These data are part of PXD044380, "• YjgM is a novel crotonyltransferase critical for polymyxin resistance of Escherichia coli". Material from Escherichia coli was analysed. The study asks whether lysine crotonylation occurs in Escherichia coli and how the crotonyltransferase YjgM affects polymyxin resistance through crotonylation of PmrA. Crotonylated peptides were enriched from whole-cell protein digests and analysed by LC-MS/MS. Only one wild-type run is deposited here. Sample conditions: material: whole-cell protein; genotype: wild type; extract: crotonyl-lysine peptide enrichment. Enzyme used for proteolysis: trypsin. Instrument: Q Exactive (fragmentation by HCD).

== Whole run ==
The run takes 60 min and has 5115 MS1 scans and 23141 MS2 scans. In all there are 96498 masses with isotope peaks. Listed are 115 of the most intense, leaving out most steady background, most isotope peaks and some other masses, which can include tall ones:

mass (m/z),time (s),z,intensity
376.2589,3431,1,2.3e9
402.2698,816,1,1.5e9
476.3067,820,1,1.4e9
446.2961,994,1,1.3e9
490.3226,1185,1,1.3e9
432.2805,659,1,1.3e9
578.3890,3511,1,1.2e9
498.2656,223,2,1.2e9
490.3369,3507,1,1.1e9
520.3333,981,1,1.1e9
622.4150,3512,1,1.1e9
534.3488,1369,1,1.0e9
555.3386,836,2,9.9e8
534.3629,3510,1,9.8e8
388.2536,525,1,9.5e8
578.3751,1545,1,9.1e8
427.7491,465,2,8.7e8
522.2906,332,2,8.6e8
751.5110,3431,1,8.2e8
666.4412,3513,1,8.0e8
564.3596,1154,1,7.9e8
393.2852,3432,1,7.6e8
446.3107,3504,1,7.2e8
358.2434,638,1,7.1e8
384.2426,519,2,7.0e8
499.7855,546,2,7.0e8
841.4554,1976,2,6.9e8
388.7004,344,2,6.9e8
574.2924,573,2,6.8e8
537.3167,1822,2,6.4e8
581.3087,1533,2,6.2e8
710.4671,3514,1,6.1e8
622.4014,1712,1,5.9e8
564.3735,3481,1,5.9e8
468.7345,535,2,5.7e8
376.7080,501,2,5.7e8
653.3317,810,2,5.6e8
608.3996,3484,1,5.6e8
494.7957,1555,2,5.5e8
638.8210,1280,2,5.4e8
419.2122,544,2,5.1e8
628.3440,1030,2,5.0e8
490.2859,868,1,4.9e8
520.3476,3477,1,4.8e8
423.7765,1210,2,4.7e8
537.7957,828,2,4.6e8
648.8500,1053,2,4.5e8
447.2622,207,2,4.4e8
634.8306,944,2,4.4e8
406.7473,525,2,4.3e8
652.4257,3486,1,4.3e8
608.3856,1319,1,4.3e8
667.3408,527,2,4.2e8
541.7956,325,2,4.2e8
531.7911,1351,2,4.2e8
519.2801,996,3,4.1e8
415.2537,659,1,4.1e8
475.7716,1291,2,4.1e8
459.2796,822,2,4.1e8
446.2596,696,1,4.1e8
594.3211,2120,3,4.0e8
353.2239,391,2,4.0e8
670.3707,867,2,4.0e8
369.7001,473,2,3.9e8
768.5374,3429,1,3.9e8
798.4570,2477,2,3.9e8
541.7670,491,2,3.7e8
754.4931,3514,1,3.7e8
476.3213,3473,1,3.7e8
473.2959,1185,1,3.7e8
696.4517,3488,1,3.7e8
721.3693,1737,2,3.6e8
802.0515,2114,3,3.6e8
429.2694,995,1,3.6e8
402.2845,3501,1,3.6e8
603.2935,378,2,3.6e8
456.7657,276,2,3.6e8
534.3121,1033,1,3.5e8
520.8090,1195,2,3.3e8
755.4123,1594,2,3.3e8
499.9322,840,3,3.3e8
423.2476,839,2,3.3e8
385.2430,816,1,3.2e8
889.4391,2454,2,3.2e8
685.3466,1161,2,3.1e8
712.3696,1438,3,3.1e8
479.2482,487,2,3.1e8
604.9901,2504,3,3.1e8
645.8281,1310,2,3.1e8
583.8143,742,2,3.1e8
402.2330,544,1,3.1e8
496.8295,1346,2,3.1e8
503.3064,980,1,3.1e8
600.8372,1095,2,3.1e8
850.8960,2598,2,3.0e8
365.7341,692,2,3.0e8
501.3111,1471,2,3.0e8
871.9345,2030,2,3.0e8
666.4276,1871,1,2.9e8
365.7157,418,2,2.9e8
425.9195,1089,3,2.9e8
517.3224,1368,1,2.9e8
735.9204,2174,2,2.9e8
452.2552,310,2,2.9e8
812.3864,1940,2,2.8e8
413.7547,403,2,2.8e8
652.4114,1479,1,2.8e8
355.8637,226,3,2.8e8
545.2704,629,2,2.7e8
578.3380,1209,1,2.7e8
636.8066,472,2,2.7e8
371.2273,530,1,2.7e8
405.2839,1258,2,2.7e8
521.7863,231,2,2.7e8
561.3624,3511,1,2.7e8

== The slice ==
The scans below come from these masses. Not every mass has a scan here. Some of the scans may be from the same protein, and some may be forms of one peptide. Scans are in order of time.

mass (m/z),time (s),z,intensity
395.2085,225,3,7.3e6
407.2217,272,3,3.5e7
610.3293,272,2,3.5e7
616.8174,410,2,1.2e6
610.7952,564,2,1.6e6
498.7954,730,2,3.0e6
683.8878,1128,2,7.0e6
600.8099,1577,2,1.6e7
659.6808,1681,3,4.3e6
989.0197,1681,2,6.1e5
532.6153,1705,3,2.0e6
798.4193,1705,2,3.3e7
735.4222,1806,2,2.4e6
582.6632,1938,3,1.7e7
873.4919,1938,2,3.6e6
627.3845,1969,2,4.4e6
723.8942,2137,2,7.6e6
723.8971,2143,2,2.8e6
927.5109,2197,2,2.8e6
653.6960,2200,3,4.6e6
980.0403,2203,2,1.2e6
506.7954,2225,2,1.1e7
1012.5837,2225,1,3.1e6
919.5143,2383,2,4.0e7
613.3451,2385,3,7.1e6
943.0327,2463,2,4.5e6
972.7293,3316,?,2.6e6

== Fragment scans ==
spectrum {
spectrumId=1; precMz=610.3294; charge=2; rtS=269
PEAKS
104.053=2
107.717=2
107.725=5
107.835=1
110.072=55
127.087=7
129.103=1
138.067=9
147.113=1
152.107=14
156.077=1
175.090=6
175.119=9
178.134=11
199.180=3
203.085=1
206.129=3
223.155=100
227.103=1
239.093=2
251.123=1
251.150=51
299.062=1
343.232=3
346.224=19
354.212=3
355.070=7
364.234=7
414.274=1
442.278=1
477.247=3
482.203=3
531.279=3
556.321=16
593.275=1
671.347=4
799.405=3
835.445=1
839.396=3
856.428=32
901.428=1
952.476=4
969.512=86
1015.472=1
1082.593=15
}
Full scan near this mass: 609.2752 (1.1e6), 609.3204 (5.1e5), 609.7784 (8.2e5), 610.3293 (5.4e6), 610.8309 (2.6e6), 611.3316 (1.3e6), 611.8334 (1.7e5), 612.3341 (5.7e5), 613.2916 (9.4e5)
Peptide candidates:
1. HIIGQDNAK(cr)R, very strong, 99%
Peak identities: 223.155 (a2); 969.512 (y8); 110.072 (imm(H)); 251.150 (b2); 856.428 (y7); 346.224 (b3-H2O); 556.321 (y4); 1082.593 (y9); 175.119 (y1); 364.234 (b3); 671.347 (y5); 952.476 (y8-NH3); 839.396 (y7-NH3); 354.212 (y2-NH3); 799.405 (y6); 442.278 (y3)

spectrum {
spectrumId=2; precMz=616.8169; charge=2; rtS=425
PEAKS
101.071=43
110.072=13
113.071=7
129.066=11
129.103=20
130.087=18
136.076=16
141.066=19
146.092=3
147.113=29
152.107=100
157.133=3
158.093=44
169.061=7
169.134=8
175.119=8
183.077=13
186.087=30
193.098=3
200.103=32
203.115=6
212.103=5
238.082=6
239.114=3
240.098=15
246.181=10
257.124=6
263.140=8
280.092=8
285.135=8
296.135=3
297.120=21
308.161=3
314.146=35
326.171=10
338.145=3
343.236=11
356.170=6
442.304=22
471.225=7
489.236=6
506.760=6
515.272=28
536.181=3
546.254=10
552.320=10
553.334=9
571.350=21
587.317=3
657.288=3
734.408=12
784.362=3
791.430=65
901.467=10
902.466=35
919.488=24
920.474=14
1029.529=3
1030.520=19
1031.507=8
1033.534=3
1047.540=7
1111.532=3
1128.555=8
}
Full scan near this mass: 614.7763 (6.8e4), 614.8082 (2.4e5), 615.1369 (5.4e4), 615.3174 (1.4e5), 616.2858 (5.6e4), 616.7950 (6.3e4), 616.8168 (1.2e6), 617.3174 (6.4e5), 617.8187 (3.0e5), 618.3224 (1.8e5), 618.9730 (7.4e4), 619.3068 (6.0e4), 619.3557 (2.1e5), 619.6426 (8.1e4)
Peptide candidates:
1. NAQQGYEK(cr)VK, very strong, 99%
Peak identities: 791.430 (y6); 158.093 (a2); 101.071 (imm(Q)); 902.466 (y7-NH3); 314.146 (b3); 200.103 (internal-AQ); 186.087 (b2); 147.113 (y1); 515.272 (y8-H2O^2); 919.488 (y7); 442.304 (y3); 297.120 (b3-NH3); 571.350 (y4); 129.103 (y1-H2O); 1030.520 (y8-NH3); 130.087 (y1-NH3); 136.076 (imm(Y)); 734.408 (y5); 326.171 (internal-EK(cr)); 246.181 (y2); 546.254 (internal-GYEK(cr)); 553.334 (y4-H2O); 1047.540 (y8); 471.225 (internal-YEK(cr)-H2O); 169.061 (b2-NH3); 257.124 (internal-QQ); 489.236 (internal-YEK(cr)); 296.135 (b3-H2O); 308.161 (internal-EK(cr)-H2O); 1029.529 (y8-H2O)

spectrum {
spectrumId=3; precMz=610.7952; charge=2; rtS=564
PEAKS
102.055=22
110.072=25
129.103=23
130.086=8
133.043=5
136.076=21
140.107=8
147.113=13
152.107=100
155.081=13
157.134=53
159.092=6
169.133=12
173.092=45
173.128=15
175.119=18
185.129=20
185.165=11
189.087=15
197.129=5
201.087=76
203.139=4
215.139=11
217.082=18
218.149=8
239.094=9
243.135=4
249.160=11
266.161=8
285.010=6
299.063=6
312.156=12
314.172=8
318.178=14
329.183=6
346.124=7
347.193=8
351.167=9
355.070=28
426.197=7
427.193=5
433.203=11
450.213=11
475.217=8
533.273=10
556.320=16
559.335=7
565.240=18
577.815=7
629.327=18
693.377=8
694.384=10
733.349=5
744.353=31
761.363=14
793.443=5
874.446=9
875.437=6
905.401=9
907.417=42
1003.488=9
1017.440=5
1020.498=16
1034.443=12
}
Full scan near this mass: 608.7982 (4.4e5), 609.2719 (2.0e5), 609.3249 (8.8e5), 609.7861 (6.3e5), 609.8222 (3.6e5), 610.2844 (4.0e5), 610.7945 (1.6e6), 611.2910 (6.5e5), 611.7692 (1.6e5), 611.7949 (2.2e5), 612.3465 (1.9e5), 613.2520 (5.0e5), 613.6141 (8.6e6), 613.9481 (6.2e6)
Peptide candidates: unidentified
A peptide near this m/z would explain some peaks: ALEGDAEWEAK, 2+, precursor 609.79. Ions: 147.113 (y1); 185.129 (b2); 218.149 (y2); 314.172 (b3); 347.193 (y3); 533.273 (y4); 733.349 (y6); 905.401 (y8); 1034.443 (y9)

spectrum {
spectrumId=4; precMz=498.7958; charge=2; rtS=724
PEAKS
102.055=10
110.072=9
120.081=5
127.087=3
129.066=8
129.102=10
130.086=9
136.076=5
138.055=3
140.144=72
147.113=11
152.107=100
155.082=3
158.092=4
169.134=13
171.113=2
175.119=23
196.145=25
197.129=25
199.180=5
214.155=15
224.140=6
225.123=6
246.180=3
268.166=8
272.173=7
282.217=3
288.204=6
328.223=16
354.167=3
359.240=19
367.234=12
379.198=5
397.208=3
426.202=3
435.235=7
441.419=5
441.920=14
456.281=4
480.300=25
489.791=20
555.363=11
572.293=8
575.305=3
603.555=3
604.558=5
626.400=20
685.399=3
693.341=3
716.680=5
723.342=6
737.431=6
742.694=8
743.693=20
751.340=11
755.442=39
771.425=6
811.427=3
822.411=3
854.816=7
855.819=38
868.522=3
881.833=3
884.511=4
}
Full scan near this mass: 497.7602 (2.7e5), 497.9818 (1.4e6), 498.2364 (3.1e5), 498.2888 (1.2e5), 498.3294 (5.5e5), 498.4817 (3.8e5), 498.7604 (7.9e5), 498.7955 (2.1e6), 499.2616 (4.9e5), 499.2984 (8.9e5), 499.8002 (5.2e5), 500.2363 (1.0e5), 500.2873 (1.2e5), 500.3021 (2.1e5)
Peptide candidates:
1. QIEAK(cr)ALR, very strong, 99%
Peak identities: 755.442 (y6); 175.119 (y1); 626.400 (y5); 489.791 (p-H2O^2); 359.240 (y3); 214.155 (a2); 555.363 (y4); 102.055 (imm(E)); 224.140 (b2-H2O); 225.123 (b2-NH3); 288.204 (y2); 737.431 (y6-H2O); 379.198 (internal-EAK(cr)-H2O); 158.092 (y1-NH3); 354.167 (b3-NH3); 868.522 (y7); 397.208 (internal-EAK(cr))

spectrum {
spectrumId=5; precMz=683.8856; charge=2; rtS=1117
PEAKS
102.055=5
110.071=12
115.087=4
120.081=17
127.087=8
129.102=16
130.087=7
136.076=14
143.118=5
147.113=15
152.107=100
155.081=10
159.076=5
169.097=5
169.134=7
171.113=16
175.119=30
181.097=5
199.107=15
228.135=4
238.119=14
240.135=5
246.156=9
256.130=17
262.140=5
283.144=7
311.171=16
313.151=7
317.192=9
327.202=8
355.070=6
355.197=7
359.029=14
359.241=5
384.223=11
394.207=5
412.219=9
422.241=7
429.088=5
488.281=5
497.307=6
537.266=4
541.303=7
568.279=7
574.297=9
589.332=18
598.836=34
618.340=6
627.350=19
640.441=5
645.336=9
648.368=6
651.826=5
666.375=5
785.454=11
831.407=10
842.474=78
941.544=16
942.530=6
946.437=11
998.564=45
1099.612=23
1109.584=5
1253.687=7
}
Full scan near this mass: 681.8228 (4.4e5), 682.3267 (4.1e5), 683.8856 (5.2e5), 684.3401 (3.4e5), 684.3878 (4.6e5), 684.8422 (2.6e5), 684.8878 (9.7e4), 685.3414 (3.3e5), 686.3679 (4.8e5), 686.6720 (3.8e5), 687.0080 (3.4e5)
Peptide candidates:
1. IGPTGVGK(cr)TEIAR, strong, 90%
Peak identities: 842.474 (y7); 998.564 (y9); 598.836 (y11^2); 175.119 (y1); 1099.612 (y10); 627.350 (y12^2); 589.332 (y5); 256.130 (internal-GPT); 171.113 (b2); 941.544 (y8); 199.107 (internal-PT); 238.119 (internal-GPT-H2O); 384.223 (y6-H2O^2); 785.454 (y6); 155.081 (internal-GP); 412.219 (internal-PTGVG); 246.156 (y2); 127.087 (internal-GP-CO); 541.303 (y10-H2O^2); 355.197 (internal-GK(cr)T); 1253.687 (y12); 313.151 (internal-GPTG); 618.340 (y12-H2O^2); 159.076 (internal-TG); 102.055 (imm(E)); 359.241 (y3); 143.118 (a2); 181.097 (internal-PT-H2O); 488.281 (y4)

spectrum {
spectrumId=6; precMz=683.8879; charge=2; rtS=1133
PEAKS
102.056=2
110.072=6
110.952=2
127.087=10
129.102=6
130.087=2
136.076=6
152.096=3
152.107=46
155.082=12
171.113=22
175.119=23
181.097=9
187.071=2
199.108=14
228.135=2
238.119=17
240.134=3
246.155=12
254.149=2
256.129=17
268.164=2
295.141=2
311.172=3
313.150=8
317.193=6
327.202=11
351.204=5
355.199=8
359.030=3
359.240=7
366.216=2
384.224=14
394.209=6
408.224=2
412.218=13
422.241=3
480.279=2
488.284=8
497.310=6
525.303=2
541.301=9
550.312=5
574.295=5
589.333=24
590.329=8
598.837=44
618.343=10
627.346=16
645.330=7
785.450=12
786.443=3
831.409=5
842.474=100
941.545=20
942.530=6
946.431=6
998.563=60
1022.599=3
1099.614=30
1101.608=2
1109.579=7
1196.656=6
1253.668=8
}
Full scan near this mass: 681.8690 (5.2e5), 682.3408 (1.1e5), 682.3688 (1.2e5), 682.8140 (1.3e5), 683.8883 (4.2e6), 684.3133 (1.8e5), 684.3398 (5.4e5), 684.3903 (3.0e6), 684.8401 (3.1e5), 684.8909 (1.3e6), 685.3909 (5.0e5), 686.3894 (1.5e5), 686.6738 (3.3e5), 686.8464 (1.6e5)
The same precursor as scan 5 and at about the same time. Recurring here: that scan's y6, y7, y8, y9, y10, y11^2, y12 and y12^2.
Peptide candidates:
1. IGPTGVGK(cr)TEIAR, strong, 90%
Peak identities: 842.474 (y7); 998.563 (y9); 598.837 (y11^2); 1099.614 (y10); 589.333 (y5); 175.119 (y1); 171.113 (b2); 941.545 (y8); 256.129 (internal-GPT); 238.119 (internal-GPT-H2O); 627.346 (y12^2); 199.108 (internal-PT); 384.224 (y6-H2O^2); 412.218 (internal-PTGVG); 246.155 (y2); 785.450 (y6); 155.082 (internal-GP); 618.343 (y12-H2O^2); 127.087 (internal-GP-CO); 541.301 (y10-H2O^2); 181.097 (internal-PT-H2O); 355.199 (internal-GK(cr)T); 1253.668 (y12); 313.150 (internal-GPTG); 590.329 (y11-NH3^2); 488.284 (y4); 359.240 (y3); 1196.656 (y11); 497.310 (a6); 550.312 (y10^2); 351.204 (b4-H2O); 102.056 (imm(E)); 268.164 (b3); 408.224 (b5-H2O); 525.303 (b6); 254.149 (internal-GK(cr))

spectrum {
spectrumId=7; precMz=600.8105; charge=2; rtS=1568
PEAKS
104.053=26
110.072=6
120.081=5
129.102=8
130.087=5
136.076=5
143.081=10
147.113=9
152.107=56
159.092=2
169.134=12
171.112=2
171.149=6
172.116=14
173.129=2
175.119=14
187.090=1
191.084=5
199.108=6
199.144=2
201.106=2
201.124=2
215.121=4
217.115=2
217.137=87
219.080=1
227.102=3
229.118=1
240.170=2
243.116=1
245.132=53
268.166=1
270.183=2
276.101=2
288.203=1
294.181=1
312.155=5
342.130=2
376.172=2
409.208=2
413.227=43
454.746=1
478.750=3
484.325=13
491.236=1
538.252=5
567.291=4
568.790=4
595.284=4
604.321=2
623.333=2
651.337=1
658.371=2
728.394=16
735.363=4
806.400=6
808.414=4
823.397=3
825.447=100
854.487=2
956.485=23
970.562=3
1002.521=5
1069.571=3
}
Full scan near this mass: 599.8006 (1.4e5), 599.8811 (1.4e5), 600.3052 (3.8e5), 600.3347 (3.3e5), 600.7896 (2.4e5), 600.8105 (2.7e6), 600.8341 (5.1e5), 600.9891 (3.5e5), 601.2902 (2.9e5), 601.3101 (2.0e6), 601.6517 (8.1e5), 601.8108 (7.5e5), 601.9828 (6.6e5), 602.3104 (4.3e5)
Peptide candidates:
1. MLMPEDK(cr)IR, very strong, 99%
Peak identities: 825.447 (y6); 217.137 (a2); 245.132 (b2); 413.227 (y6^2); 104.053 (imm(M)); 956.485 (y7); 728.394 (y5); 175.119 (y1); 484.325 (y3); 199.108 (internal-PE-CO); 312.155 (internal-DK(cr)); 538.252 (internal-PEDK(cr)); 808.414 (y6-NH3); 478.750 (y7^2); 227.102 (internal-PE); 1069.571 (y8); 342.130 (internal-PED); 376.172 (b3); 288.203 (y2); 651.337 (internal-PEDK(cr)I)

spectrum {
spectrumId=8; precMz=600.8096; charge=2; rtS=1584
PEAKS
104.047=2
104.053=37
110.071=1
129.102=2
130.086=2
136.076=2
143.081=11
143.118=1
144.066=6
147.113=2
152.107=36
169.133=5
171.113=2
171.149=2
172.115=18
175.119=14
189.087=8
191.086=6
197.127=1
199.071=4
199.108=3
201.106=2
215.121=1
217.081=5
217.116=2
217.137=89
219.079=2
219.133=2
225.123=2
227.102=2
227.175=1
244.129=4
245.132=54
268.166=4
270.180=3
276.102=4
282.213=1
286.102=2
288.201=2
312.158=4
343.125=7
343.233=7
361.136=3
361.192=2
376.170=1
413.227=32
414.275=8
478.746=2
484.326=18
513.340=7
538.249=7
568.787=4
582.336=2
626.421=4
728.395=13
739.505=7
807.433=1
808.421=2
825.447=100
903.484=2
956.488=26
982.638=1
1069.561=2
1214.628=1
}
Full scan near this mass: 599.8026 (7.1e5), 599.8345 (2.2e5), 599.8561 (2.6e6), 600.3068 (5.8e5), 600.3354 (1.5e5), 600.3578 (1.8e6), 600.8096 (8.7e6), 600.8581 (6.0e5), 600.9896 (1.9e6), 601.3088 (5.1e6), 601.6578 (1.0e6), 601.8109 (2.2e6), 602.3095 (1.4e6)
The same precursor as scan 7 and at about the same time. Shared peaks include scan 7's y2, y3, y5, y6, y6^2, y7, y7^2 and y8.
Peptide candidates:
1. MLMPEDK(cr)IR, very strong, 99%
Peak identities: 825.447 (y6); 217.137 (a2); 245.132 (b2); 104.053 (imm(M)); 413.227 (y6^2); 956.488 (y7); 484.326 (y3); 175.119 (y1); 728.395 (y5); 538.249 (internal-PEDK(cr)); 312.158 (internal-DK(cr)); 199.108 (internal-PE-CO); 227.102 (internal-PE); 478.746 (y7^2); 808.421 (y6-NH3); 1069.561 (y8); 288.201 (y2); 376.170 (b3); 807.433 (y6-H2O)

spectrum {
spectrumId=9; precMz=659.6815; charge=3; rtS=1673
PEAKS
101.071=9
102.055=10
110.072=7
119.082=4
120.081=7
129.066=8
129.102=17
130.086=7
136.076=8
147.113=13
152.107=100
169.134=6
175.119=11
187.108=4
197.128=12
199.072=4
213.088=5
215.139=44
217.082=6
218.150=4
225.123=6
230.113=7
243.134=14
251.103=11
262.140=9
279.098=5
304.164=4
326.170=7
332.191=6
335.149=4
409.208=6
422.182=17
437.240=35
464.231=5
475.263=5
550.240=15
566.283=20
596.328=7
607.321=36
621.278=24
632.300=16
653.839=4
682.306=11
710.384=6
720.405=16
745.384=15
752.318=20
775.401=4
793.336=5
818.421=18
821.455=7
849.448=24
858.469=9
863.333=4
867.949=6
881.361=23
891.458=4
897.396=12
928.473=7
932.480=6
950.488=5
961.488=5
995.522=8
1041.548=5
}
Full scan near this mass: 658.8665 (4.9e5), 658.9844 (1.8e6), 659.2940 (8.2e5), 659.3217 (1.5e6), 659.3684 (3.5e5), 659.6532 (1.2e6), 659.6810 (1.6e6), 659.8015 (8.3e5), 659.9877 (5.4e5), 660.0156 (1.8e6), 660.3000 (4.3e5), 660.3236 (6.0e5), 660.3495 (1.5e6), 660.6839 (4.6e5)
Peptide candidates:
1. EIVSELDK(cr)HIIGQDNAK, very strong, 99%
Peak identities: 215.139 (a2); 818.421 (y14^2); 129.102 (y1-H2O); 632.300 (y6); 745.384 (y7); 243.134 (b2); 147.113 (y1); 102.055 (a1); 101.071 (imm(Q)); 858.469 (y8); 995.522 (y9); 130.086 (y1-NH3); 596.328 (y10^2); 110.072 (imm(H)); 867.949 (y15^2); 225.123 (b2-H2O); 332.191 (y3); 710.384 (y12^2); 653.839 (y11^2); 218.150 (y2)

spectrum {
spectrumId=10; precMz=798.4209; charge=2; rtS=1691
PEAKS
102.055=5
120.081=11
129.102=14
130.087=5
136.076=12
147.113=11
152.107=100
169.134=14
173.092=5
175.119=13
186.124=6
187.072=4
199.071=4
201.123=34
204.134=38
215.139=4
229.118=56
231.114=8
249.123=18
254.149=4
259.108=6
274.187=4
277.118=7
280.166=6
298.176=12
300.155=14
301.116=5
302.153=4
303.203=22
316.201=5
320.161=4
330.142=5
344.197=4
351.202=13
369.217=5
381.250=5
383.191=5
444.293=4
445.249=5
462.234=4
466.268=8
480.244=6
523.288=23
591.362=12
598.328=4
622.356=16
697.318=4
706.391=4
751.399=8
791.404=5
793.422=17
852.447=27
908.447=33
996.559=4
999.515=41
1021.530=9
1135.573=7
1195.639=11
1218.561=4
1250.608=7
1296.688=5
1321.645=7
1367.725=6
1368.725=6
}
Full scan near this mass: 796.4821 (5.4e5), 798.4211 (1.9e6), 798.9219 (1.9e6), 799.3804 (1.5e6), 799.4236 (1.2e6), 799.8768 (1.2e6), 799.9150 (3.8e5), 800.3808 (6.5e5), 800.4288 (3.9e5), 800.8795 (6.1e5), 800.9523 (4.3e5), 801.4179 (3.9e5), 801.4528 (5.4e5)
Peptide candidates:
1. VEATK(cr)FTEVGYVGK, very strong, 99%
Peak identities: 229.118 (b2); 999.515 (y9); 204.134 (y2); 201.123 (a2); 852.447 (y8); 523.288 (y5); 303.203 (y3); 249.123 (internal-FT); 622.356 (y6); 300.155 (b3); 129.102 (y1-H2O); 351.202 (internal-ATK(cr)-H2O); 298.176 (internal-TK(cr)); 136.076 (imm(Y)); 120.081 (imm(F)); 147.113 (y1); 1195.639 (y10); 231.114 (internal-FT-H2O); 466.268 (y4); 751.399 (y7); 280.166 (internal-TK(cr)-H2O); 186.124 (y2-H2O); 1368.725 (y12 iso1); 1367.725 (y12); 369.217 (internal-ATK(cr)); 130.087 (y1-NH3); 173.092 (internal-AT); 1296.688 (y11); 316.201 (internal-K(cr)F-CO); 102.055 (imm(E)); 383.191 (b4-H2O); 344.197 (internal-K(cr)F); 320.161 (internal-VGY); 598.328 (y10^2)

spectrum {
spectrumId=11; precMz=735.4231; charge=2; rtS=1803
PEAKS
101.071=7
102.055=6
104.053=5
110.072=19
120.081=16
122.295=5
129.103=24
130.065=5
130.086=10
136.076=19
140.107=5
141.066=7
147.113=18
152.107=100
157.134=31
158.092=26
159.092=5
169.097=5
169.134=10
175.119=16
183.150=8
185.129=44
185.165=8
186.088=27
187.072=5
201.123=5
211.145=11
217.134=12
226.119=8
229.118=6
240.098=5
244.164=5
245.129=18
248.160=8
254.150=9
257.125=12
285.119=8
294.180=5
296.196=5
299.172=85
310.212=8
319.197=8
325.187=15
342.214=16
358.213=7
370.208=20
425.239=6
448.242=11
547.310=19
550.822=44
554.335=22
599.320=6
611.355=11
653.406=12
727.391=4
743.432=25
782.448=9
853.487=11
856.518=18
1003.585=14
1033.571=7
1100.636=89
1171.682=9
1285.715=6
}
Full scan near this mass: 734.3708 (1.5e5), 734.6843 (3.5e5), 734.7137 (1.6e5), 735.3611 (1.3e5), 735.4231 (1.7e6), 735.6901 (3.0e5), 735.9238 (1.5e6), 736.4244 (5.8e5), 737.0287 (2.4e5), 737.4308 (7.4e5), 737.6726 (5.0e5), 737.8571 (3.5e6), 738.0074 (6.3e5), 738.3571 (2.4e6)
Peptide candidates:
1. LANAPFIK(cr)VEATK, very strong, 99%
Peak identities: 1100.636 (y9); 299.172 (b3); 550.822 (y9^2); 185.129 (b2); 157.134 (a2); 186.088 (internal-AN); 158.092 (internal-AN-CO); 743.432 (y6); 129.103 (y1-H2O); 554.335 (internal-PFIK(cr)); 370.208 (b4); 547.310 (y5); 147.113 (y1); 856.518 (y7); 245.129 (internal-PF); 342.214 (a4); 120.081 (imm(F)); 1003.585 (y8); 257.125 (internal-ANA); 653.406 (internal-PFIK(cr)V); 217.134 (internal-PF-CO); 448.242 (y4); 130.086 (y1-NH3); 782.448 (internal-PFIK(cr)VE); 1171.682 (y10); 319.197 (y3); 248.160 (y2); 310.212 (internal-IK(cr)); 358.213 (internal-PFI); 229.118 (internal-VE); 425.239 (internal-K(cr)VE); 1285.715 (y11); 102.055 (imm(E)); 169.097 (internal-AP); 296.196 (internal-K(cr)V); 201.123 (internal-VE-CO)

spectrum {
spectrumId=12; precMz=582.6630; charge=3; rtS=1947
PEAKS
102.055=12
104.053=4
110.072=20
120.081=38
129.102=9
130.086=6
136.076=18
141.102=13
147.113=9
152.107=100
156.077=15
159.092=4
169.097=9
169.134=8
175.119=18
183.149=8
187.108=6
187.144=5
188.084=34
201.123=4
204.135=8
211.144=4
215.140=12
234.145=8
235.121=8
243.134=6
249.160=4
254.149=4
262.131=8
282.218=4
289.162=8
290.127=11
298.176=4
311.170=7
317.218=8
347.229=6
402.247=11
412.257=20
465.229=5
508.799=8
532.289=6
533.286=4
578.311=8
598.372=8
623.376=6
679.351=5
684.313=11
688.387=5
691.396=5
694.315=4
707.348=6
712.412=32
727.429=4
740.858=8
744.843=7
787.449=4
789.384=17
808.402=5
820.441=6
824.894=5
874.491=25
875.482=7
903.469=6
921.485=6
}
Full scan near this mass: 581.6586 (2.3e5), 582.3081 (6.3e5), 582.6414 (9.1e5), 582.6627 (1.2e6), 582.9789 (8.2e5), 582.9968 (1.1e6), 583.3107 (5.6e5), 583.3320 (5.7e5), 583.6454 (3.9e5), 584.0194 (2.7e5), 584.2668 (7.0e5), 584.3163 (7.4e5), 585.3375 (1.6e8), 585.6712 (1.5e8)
Peptide candidates:
1. IPVHMIETINK(cr)LNR, very strong, 99%
Peak identities: 712.412 (y5); 110.072 (imm(H)); 175.119 (y1); 102.055 (imm(E)); 402.247 (y3); 289.162 (y2); 183.149 (a2); 578.311 (b5); 598.372 (y4); 820.441 (b7); 903.469 (b8-H2O); 921.485 (b8); 691.396 (b6); 465.229 (internal-PVHM); 211.144 (b2); 104.053 (imm(M)); 282.218 (a3)

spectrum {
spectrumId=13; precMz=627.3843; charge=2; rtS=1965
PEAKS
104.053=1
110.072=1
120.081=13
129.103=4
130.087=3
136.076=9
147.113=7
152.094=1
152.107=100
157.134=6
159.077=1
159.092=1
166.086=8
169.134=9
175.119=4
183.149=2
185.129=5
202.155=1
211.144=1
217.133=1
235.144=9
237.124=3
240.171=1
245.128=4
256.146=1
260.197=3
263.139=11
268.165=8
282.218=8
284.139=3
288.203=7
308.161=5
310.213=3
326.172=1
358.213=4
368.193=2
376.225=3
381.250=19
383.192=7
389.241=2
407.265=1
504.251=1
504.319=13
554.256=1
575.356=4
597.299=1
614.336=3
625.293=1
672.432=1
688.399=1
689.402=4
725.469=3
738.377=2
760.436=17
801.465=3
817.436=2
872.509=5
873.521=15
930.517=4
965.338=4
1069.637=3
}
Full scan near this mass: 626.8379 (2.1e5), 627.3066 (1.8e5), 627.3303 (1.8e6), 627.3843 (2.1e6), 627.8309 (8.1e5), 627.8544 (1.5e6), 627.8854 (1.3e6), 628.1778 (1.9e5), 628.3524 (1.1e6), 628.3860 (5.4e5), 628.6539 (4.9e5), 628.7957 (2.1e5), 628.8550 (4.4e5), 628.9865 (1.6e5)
Peptide candidates:
1. LAK(cr)LANAPFIK, very strong, 99%
Peak identities: 381.250 (b3); 760.436 (y7); 873.521 (y8); 504.319 (y4); 120.081 (imm(F)); 147.113 (y1); 157.134 (a2); 185.129 (b2); 575.356 (y5); 689.402 (y6); 129.103 (y1-H2O); 358.213 (internal-PFI); 260.197 (y2); 130.087 (y1-NH3); 1069.637 (y9); 407.265 (y3)

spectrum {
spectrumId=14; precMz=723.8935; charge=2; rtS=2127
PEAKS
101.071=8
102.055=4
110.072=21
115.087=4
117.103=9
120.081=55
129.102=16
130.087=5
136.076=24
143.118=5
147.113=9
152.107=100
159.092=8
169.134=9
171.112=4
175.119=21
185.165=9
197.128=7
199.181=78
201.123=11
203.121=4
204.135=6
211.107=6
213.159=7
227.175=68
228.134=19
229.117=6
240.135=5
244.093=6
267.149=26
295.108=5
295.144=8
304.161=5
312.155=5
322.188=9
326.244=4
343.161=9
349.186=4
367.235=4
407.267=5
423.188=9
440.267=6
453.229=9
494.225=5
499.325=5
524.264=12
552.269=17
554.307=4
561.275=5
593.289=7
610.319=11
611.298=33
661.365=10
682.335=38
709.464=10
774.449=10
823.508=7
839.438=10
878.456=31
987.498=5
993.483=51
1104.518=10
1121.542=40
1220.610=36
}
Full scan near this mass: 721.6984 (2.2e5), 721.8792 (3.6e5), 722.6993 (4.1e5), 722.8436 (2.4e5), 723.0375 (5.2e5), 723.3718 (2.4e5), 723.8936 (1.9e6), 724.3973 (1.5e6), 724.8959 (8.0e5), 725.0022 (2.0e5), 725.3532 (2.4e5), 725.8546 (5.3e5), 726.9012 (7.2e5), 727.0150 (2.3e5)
Peptide candidates:
1. LIVQDK(cr)ASAMFR, very strong, 99%
Peak identities: 199.181 (a2); 227.175 (b2); 120.081 (imm(F)); 993.483 (y8); 1121.542 (y9); 682.335 (y6); 1220.610 (y10); 611.298 (y5); 878.456 (y7); 175.119 (y1); 228.134 (internal-VQ); 552.269 (y9-H2O^2); 524.264 (y4); 1104.518 (y9-NH3); 453.229 (y3); 185.165 (internal-IV-CO); 343.161 (internal-VQD); 322.188 (y2); 101.071 (imm(Q)); 593.289 (y5-H2O); 213.159 (internal-IV); 244.093 (internal-QD); 312.155 (internal-DK(cr)); 561.275 (y9^2); 326.244 (b3)

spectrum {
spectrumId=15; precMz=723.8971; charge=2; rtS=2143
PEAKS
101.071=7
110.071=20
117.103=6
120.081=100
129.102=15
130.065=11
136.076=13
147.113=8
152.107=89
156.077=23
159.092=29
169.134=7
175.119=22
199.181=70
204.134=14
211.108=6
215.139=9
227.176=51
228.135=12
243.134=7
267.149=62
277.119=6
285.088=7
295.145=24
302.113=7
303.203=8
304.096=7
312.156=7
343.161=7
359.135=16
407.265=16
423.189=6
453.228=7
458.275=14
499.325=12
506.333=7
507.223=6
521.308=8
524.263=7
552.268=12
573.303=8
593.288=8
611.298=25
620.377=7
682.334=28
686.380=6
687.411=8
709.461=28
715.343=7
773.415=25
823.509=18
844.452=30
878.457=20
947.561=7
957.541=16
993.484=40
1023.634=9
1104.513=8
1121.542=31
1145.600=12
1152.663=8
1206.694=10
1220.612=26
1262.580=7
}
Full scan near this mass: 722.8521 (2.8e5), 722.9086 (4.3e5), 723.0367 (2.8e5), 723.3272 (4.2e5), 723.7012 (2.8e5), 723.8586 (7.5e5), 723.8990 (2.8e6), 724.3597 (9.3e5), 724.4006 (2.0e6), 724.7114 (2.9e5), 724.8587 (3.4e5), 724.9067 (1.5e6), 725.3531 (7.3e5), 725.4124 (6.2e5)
The same precursor as scan 14 and at about the same time. Shared peaks include scan 14's y3, y4, y5, y6, y7, y8, y9 and y10.
Peptide candidates:
1. LIVQDK(cr)ASAMFR, strong, 90%
Peak identities: 120.081 (imm(F)); 199.181 (a2); 227.176 (b2); 993.484 (y8); 1121.542 (y9); 682.334 (y6); 1220.612 (y10); 611.298 (y5); 175.119 (y1); 878.457 (y7); 552.268 (y9-H2O^2); 593.288 (y5-H2O); 1104.513 (y9-NH3); 343.161 (internal-VQD); 524.263 (y4); 453.228 (y3); 101.071 (imm(Q))

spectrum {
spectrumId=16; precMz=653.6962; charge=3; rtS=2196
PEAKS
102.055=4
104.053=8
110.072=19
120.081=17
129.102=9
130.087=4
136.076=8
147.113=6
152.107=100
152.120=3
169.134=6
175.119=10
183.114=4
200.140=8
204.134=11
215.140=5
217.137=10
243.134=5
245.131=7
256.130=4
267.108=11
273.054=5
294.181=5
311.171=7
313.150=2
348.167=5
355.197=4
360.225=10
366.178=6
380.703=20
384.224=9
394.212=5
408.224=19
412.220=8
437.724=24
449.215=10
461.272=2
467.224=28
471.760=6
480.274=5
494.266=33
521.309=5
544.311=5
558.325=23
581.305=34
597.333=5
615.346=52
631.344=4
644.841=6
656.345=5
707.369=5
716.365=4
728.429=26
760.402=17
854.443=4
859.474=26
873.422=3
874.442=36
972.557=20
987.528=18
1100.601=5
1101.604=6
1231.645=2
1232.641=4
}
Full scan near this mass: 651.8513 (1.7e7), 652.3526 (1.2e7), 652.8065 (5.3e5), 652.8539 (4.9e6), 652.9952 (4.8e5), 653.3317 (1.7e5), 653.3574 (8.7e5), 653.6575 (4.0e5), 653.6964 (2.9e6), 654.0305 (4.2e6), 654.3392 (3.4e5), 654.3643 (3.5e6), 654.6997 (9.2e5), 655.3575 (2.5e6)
Peptide candidates:
1. HEVTPK(cr)NILMIGPTGVGK, very strong, 99%
Peak identities: 152.107 (y3^2); 615.346 (y7); 874.442 (b7); 494.266 (b8^2); 467.224 (b4); 728.429 (y8); 859.474 (y9); 437.724 (b7^2); 558.325 (y6); 972.557 (y10); 380.703 (b6^2); 408.224 (internal-PK(cr)N); 110.072 (imm(H)); 987.528 (b8); 760.402 (b6); 267.108 (b2); 204.134 (y2); 449.215 (b4-H2O); 360.225 (y4); 217.137 (internal-LM-CO); 129.102 (y1-H2O); 104.053 (imm(M)); 412.220 (internal-PTGVG); 311.171 (internal-K(cr)N); 245.131 (internal-LM); 1101.604 (b9 iso1); 366.178 (b3); 147.113 (y1); 1100.601 (b9); 294.181 (internal-PK(cr)); 521.309 (internal-PK(cr)NI); 597.333 (y7-H2O); 348.167 (b3-H2O); 355.197 (internal-PTGV); 130.087 (y1-NH3); 102.055 (imm(E)); 256.130 (internal-GPT); 1231.645 (b10); 313.150 (internal-GPTG); 461.272 (y5)

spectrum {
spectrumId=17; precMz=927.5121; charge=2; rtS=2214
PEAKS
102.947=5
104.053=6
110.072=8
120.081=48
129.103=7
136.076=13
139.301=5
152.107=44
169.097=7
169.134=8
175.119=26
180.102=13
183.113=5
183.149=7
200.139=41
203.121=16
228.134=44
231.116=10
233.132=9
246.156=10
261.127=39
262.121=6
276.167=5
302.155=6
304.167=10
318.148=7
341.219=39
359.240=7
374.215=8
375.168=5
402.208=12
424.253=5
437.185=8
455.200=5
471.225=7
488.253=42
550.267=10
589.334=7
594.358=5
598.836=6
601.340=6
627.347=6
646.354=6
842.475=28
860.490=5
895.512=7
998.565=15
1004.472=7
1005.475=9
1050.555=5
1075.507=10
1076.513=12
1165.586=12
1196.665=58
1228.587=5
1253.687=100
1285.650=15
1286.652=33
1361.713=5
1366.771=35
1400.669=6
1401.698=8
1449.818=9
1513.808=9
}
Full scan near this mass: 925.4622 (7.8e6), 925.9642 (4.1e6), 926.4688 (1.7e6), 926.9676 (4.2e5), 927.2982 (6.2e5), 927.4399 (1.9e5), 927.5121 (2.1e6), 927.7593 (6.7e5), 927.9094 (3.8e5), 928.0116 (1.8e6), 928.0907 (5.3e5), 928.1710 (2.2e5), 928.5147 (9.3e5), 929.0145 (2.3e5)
Relative to scan 6, this peptide measures about 487.25 Da heavier. The peaks in common include that scan's y3, y5, y7, y9, y11, y11^2, y12 and y12^2.
Peptide candidates:
1. NILM(ox)IGPTGVGK(cr)TEIAR, very strong, 99%
Peak identities: 1253.687 (y12); 1196.665 (y11); 228.134 (b2); 488.253 (b4); 200.139 (a2); 341.219 (b3); 261.127 (internal-LM(ox)); 1366.771 (y13); 842.475 (y7); 175.119 (y1); 998.565 (y9); 246.156 (y2); 1513.808 (y14); 233.132 (internal-LM(ox)-CO); 589.334 (y5); 359.240 (y3); 318.148 (internal-M(ox)IG); 895.512 (p-CH4SO^2); 471.225 (b4-NH3); 598.836 (y11^2); 104.053 (imm(M)); 601.340 (b5); 627.347 (y12^2); 424.253 (b4-CH4SO); 594.358 (b6-CH4SO)

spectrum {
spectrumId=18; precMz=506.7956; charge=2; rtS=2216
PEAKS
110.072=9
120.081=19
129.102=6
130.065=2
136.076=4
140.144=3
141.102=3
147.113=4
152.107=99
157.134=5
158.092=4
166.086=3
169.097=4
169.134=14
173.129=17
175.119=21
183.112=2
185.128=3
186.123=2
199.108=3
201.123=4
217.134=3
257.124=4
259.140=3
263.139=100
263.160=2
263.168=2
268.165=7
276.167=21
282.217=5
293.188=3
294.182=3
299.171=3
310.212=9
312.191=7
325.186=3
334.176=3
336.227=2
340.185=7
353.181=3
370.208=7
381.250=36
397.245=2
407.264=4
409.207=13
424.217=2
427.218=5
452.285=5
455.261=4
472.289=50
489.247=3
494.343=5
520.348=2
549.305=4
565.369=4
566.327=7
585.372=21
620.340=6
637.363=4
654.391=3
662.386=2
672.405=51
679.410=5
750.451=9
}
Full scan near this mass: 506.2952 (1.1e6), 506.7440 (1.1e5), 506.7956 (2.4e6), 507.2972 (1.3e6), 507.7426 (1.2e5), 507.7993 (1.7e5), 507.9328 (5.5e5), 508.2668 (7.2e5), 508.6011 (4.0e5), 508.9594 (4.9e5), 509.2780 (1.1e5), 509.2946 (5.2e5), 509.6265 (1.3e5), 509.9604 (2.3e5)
Compared with scan 13, this peptide measures about 241.18 Da lighter. The peaks in common include scan 13's b2 and b3. Shifted by that mass: that scan's y3 to 166.086 (y1 here), y4 to 263.139 (y2 here), y5 to 334.176 (y3 here).
Peptide candidates:
1. LAK(cr)LANAPF, strong, 90%
Peak identities: 263.139 (y2); 381.250 (b3); 120.081 (imm(F)); 750.451 (b7); 370.208 (internal-LANA); 679.410 (b6); 157.134 (a2); 452.285 (internal-AK(cr)LA); 257.124 (internal-ANA); 565.369 (b5); 299.171 (internal-LAN); 166.086 (y1); 334.176 (y3); 185.128 (b2); 662.386 (b6-NH3)

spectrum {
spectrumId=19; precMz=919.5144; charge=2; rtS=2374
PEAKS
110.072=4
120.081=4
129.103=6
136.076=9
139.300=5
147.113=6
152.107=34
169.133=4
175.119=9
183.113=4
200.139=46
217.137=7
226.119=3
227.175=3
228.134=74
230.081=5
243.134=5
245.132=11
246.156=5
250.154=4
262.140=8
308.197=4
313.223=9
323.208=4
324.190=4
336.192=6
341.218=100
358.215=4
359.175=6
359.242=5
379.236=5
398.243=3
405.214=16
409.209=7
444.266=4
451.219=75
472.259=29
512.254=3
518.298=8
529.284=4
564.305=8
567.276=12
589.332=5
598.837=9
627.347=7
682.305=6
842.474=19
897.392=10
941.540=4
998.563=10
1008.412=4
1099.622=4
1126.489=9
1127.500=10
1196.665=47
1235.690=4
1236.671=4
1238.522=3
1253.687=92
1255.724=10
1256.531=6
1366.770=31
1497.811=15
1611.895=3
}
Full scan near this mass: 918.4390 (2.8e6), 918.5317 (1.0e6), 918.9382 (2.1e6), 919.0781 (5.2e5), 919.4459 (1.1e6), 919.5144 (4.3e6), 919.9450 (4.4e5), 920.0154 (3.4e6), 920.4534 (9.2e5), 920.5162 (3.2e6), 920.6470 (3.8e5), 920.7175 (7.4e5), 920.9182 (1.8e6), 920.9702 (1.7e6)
Compared with scan 17, the neutral mass is about 16.00 Da lighter. Recurring here: scan 17's y5, y7, y9, y11, y11^2, y12, y12^2 and y13. Shifted by that mass: that scan's b4 to 472.259, y14 to 1497.811.
Peptide candidates:
1. NILMIGPTGVGK(cr)TEIAR, very strong, 99%
Peak identities: 341.218 (b3); 1253.687 (y12); 228.134 (b2); 1196.665 (y11); 200.139 (a2); 1366.770 (y13); 472.259 (b4); 842.474 (y7); 1497.811 (y14); 245.132 (internal-LM); 998.563 (y9); 175.119 (y1); 598.837 (y11^2); 313.223 (a3); 217.137 (internal-LM-CO); 627.347 (y12^2); 246.156 (y2); 589.332 (y5); 359.242 (y3); 243.134 (internal-EI); 324.190 (b3-NH3); 941.540 (y8); 444.266 (a4); 358.215 (internal-ILM); 323.208 (b3-H2O); 227.175 (internal-IL)

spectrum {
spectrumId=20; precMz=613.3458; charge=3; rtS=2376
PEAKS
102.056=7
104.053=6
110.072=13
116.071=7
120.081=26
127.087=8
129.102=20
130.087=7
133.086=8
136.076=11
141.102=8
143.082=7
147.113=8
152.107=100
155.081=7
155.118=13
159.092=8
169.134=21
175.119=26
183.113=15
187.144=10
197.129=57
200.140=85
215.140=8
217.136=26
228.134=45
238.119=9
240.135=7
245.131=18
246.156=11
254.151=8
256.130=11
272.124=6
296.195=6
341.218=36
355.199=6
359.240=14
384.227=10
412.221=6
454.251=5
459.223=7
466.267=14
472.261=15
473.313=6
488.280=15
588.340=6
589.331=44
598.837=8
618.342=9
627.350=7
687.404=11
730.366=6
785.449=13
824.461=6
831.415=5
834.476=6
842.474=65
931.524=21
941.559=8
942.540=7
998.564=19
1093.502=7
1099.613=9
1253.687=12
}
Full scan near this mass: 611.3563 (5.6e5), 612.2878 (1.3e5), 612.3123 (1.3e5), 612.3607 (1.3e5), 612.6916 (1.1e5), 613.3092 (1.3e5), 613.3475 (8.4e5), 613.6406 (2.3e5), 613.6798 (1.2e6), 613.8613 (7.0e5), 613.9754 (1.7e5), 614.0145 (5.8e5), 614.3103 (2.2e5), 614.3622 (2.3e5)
Same neutral mass as scan 19, at another charge and at about the same time. Recurring here: scan 19's y2, y3, y5, y7, y9, y11^2, y12 and y12^2.
Peptide candidates:
1. NILMIGPTGVGK(cr)TEIAR, very strong, 99%
Peak identities: 200.140 (a2); 842.474 (y7); 228.134 (b2); 589.331 (y5); 341.218 (b3); 175.119 (y1); 217.136 (internal-LM-CO); 998.564 (y9); 245.131 (internal-LM); 488.280 (y4); 472.261 (b4); 359.240 (y3); 785.449 (y6); 1253.687 (y12); 246.156 (y2); 256.130 (internal-GPT); 384.227 (y6-H2O^2); 1099.613 (y10); 618.342 (y12-H2O^2); 238.119 (internal-GPT-H2O); 254.151 (internal-GK(cr)); 127.087 (internal-GP-CO); 598.837 (y11^2); 627.350 (y12^2); 155.081 (internal-GP); 102.056 (imm(E)); 412.221 (internal-PTGVG); 104.053 (imm(M)); 355.199 (internal-GK(cr)T); 824.461 (y7-H2O); 454.251 (b4-H2O)

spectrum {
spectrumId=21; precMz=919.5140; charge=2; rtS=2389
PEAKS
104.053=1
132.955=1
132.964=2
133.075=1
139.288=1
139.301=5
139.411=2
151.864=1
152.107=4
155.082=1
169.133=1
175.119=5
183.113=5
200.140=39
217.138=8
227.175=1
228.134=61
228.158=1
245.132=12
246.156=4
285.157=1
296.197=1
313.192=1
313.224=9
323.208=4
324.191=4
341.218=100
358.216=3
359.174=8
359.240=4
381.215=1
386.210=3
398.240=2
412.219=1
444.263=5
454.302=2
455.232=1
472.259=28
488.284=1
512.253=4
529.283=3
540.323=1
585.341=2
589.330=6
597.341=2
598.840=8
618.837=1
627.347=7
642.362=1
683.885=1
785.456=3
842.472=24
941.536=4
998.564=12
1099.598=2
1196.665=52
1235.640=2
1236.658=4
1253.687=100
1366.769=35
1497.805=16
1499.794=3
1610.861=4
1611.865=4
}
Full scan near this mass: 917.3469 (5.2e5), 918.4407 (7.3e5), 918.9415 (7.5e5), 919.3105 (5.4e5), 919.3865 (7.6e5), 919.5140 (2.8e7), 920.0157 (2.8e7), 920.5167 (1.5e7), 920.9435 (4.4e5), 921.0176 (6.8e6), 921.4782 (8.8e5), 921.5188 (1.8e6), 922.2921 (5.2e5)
The same precursor as scan 19 and at about the same time. Recurring here: that scan's y8, y9, y11, y11^2, y12, y12^2, y13 and y14.
Peptide candidates:
1. NILMIGPTGVGK(cr)TEIAR, very strong, 99%
Peak identities: 341.218 (b3); 1253.687 (y12); 228.134 (b2); 1196.665 (y11); 200.140 (a2); 1366.769 (y13); 472.259 (b4); 842.472 (y7); 1497.805 (y14); 245.132 (internal-LM); 998.564 (y9); 313.224 (a3); 217.138 (internal-LM-CO); 598.840 (y11^2); 627.347 (y12^2); 589.330 (y5); 444.263 (a4); 175.119 (y1); 359.240 (y3); 941.536 (y8); 1236.658 (y12-NH3); 246.156 (y2); 323.208 (b3-H2O); 324.191 (b3-NH3); 358.216 (internal-ILM); 785.456 (y6); 585.341 (b5); 455.232 (b4-NH3); 412.219 (internal-PTGVG); 618.837 (y12-NH3^2); 227.175 (internal-IL); 642.362 (b6); 155.082 (internal-GP); 488.284 (y4); 683.885 (y13^2); 104.053 (imm(M))

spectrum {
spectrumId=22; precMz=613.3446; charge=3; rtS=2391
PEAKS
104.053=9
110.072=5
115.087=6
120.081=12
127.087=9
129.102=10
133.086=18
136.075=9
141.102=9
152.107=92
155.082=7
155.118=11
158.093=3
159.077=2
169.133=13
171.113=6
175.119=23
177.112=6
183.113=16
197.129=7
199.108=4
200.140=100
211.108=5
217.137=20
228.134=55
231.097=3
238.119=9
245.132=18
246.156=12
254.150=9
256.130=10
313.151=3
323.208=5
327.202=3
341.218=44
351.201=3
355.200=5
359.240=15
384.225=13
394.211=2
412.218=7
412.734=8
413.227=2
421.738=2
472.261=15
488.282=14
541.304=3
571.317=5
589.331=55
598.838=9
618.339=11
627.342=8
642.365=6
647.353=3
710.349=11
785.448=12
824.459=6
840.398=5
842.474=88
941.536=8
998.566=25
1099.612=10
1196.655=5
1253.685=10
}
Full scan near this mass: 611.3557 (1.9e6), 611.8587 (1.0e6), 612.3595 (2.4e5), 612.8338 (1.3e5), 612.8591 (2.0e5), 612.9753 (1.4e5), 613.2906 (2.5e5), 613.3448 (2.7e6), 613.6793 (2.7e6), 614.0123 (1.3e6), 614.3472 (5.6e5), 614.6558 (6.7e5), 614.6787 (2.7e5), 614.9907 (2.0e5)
The same neutral mass as scan 21, at another charge and at about the same time. Recurring here: that scan's y6, y7, y8, y9, y11, y11^2, y12 and y12^2.
Peptide candidates:
1. NILMIGPTGVGK(cr)TEIAR, very strong, 99%
Peak identities: 200.140 (a2); 842.474 (y7); 589.331 (y5); 228.134 (b2); 341.218 (b3); 998.566 (y9); 175.119 (y1); 217.137 (internal-LM-CO); 245.132 (internal-LM); 472.261 (b4); 359.240 (y3); 488.282 (y4); 384.225 (y6-H2O^2); 785.448 (y6); 246.156 (y2); 618.339 (y12-H2O^2); 256.130 (internal-GPT); 1253.685 (y12); 1099.612 (y10); 238.119 (internal-GPT-H2O); 598.838 (y11^2); 254.150 (internal-GK(cr)); 127.087 (internal-GP-CO); 104.053 (imm(M)); 941.536 (y8); 412.734 (y7-H2O^2); 627.342 (y12^2); 412.218 (internal-PTGVG); 155.082 (internal-GP); 171.113 (internal-IG); 824.459 (y7-H2O); 642.365 (b6); 571.317 (y5-H2O); 211.108 (b2-NH3); 1196.655 (y11); 355.200 (internal-GK(cr)T); 323.208 (b3-H2O); 199.108 (internal-PT); 313.151 (internal-GPTG); 231.097 (internal-TE); 541.304 (y10-H2O^2); 158.093 (y1-NH3); 421.738 (y7^2); 413.227 (y7-NH3^2); 159.077 (internal-TG)

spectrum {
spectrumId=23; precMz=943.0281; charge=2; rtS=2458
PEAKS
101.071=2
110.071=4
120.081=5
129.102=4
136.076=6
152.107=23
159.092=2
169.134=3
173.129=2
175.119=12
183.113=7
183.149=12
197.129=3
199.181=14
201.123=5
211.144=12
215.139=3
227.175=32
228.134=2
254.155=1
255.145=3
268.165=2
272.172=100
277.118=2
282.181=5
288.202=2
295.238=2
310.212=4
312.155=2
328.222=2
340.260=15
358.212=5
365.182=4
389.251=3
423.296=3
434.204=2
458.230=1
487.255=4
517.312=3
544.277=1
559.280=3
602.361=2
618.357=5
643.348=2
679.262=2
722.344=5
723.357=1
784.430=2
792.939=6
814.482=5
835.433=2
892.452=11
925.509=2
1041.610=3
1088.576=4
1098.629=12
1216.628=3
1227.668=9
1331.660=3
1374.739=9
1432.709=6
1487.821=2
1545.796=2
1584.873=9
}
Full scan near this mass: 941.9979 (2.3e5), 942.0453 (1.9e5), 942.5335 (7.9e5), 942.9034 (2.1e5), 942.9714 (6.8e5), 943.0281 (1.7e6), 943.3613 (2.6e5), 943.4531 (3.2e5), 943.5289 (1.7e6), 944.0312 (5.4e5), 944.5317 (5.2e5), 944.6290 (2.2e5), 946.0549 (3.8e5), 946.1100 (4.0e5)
Peptide candidates:
1. LLLLTDQK(cr)GLYTADPR, very strong, 99%
Peak identities: 272.172 (y2); 227.175 (b2); 340.260 (b3); 199.181 (a2); 175.119 (y1); 892.452 (y8); 1432.709 (y12); 136.076 (imm(Y)); 722.344 (y6); 1088.576 (y9); 310.212 (internal-LLT-H2O); 559.280 (y5); 1331.660 (y11); 215.139 (internal-LT); 255.145 (y2-NH3); 197.129 (internal-LT-H2O); 1216.628 (y10); 328.222 (internal-LLT); 1545.796 (y13); 835.433 (y7); 101.071 (imm(Q))

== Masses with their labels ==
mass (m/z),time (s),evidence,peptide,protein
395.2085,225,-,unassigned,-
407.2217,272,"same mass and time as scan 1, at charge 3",HIIGQDNAK(cr)R,hslU
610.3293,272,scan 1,HIIGQDNAK(cr)R,hslU
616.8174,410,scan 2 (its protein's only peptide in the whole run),NAQQGYEK(cr)VK,yehZ (rests on one peptide)
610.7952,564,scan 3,unassigned,-
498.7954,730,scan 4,QIEAK(cr)ALR,rpoD
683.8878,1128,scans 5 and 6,IGPTGVGK(cr)TEIAR,hslU
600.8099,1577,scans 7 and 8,MLMPEDK(cr)IR,rpoD
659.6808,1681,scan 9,EIVSELDK(cr)HIIGQDNAK,hslU
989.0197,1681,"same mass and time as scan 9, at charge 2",EIVSELDK(cr)HIIGQDNAK,hslU
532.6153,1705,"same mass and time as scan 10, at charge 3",VEATK(cr)FTEVGYVGK,hslU
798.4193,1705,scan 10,VEATK(cr)FTEVGYVGK,hslU
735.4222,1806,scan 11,LANAPFIK(cr)VEATK,hslU
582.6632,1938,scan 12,IPVHMIETINK(cr)LNR,rpoD
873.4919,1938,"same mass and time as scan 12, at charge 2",IPVHMIETINK(cr)LNR,rpoD
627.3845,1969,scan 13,LAK(cr)LANAPFIK,hslU
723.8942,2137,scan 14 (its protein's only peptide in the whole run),LIVQDK(cr)ASAMFR,flhD (rests on one peptide)
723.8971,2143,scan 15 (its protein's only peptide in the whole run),LIVQDK(cr)ASAMFR,flhD (rests on one peptide)
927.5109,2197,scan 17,NILM(ox)IGPTGVGK(cr)TEIAR,hslU
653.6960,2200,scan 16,HEVTPK(cr)NILMIGPTGVGK,hslU
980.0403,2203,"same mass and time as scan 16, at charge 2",HEVTPK(cr)NILMIGPTGVGK,hslU
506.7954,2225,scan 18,LAK(cr)LANAPF,hslU
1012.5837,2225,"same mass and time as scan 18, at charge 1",LAK(cr)LANAPF,hslU
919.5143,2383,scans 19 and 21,NILMIGPTGVGK(cr)TEIAR,hslU
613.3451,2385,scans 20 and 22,NILMIGPTGVGK(cr)TEIAR,hslU
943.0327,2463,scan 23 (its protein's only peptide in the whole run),LLLLTDQK(cr)GLYTADPR,proB (rests on one peptide)
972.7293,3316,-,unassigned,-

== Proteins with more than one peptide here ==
- Scans 1, 5, 6, 9, 10, 11, 13, 16, 17, 18, 19, 20, 21 and 22: 9 peptides of ATP-dependent protease ATPase subunit HslU (hslU, P0A6H6). These scans cover residues 8-25, 46-68 and 70-94 of its 443 residues.
- Scans 4, 7, 8 and 12: 3 peptides of RNA polymerase sigma factor RpoD (rpoD, P00579). These scans cover residues 452-465, 487-495 and 589-596 of its 613 residues.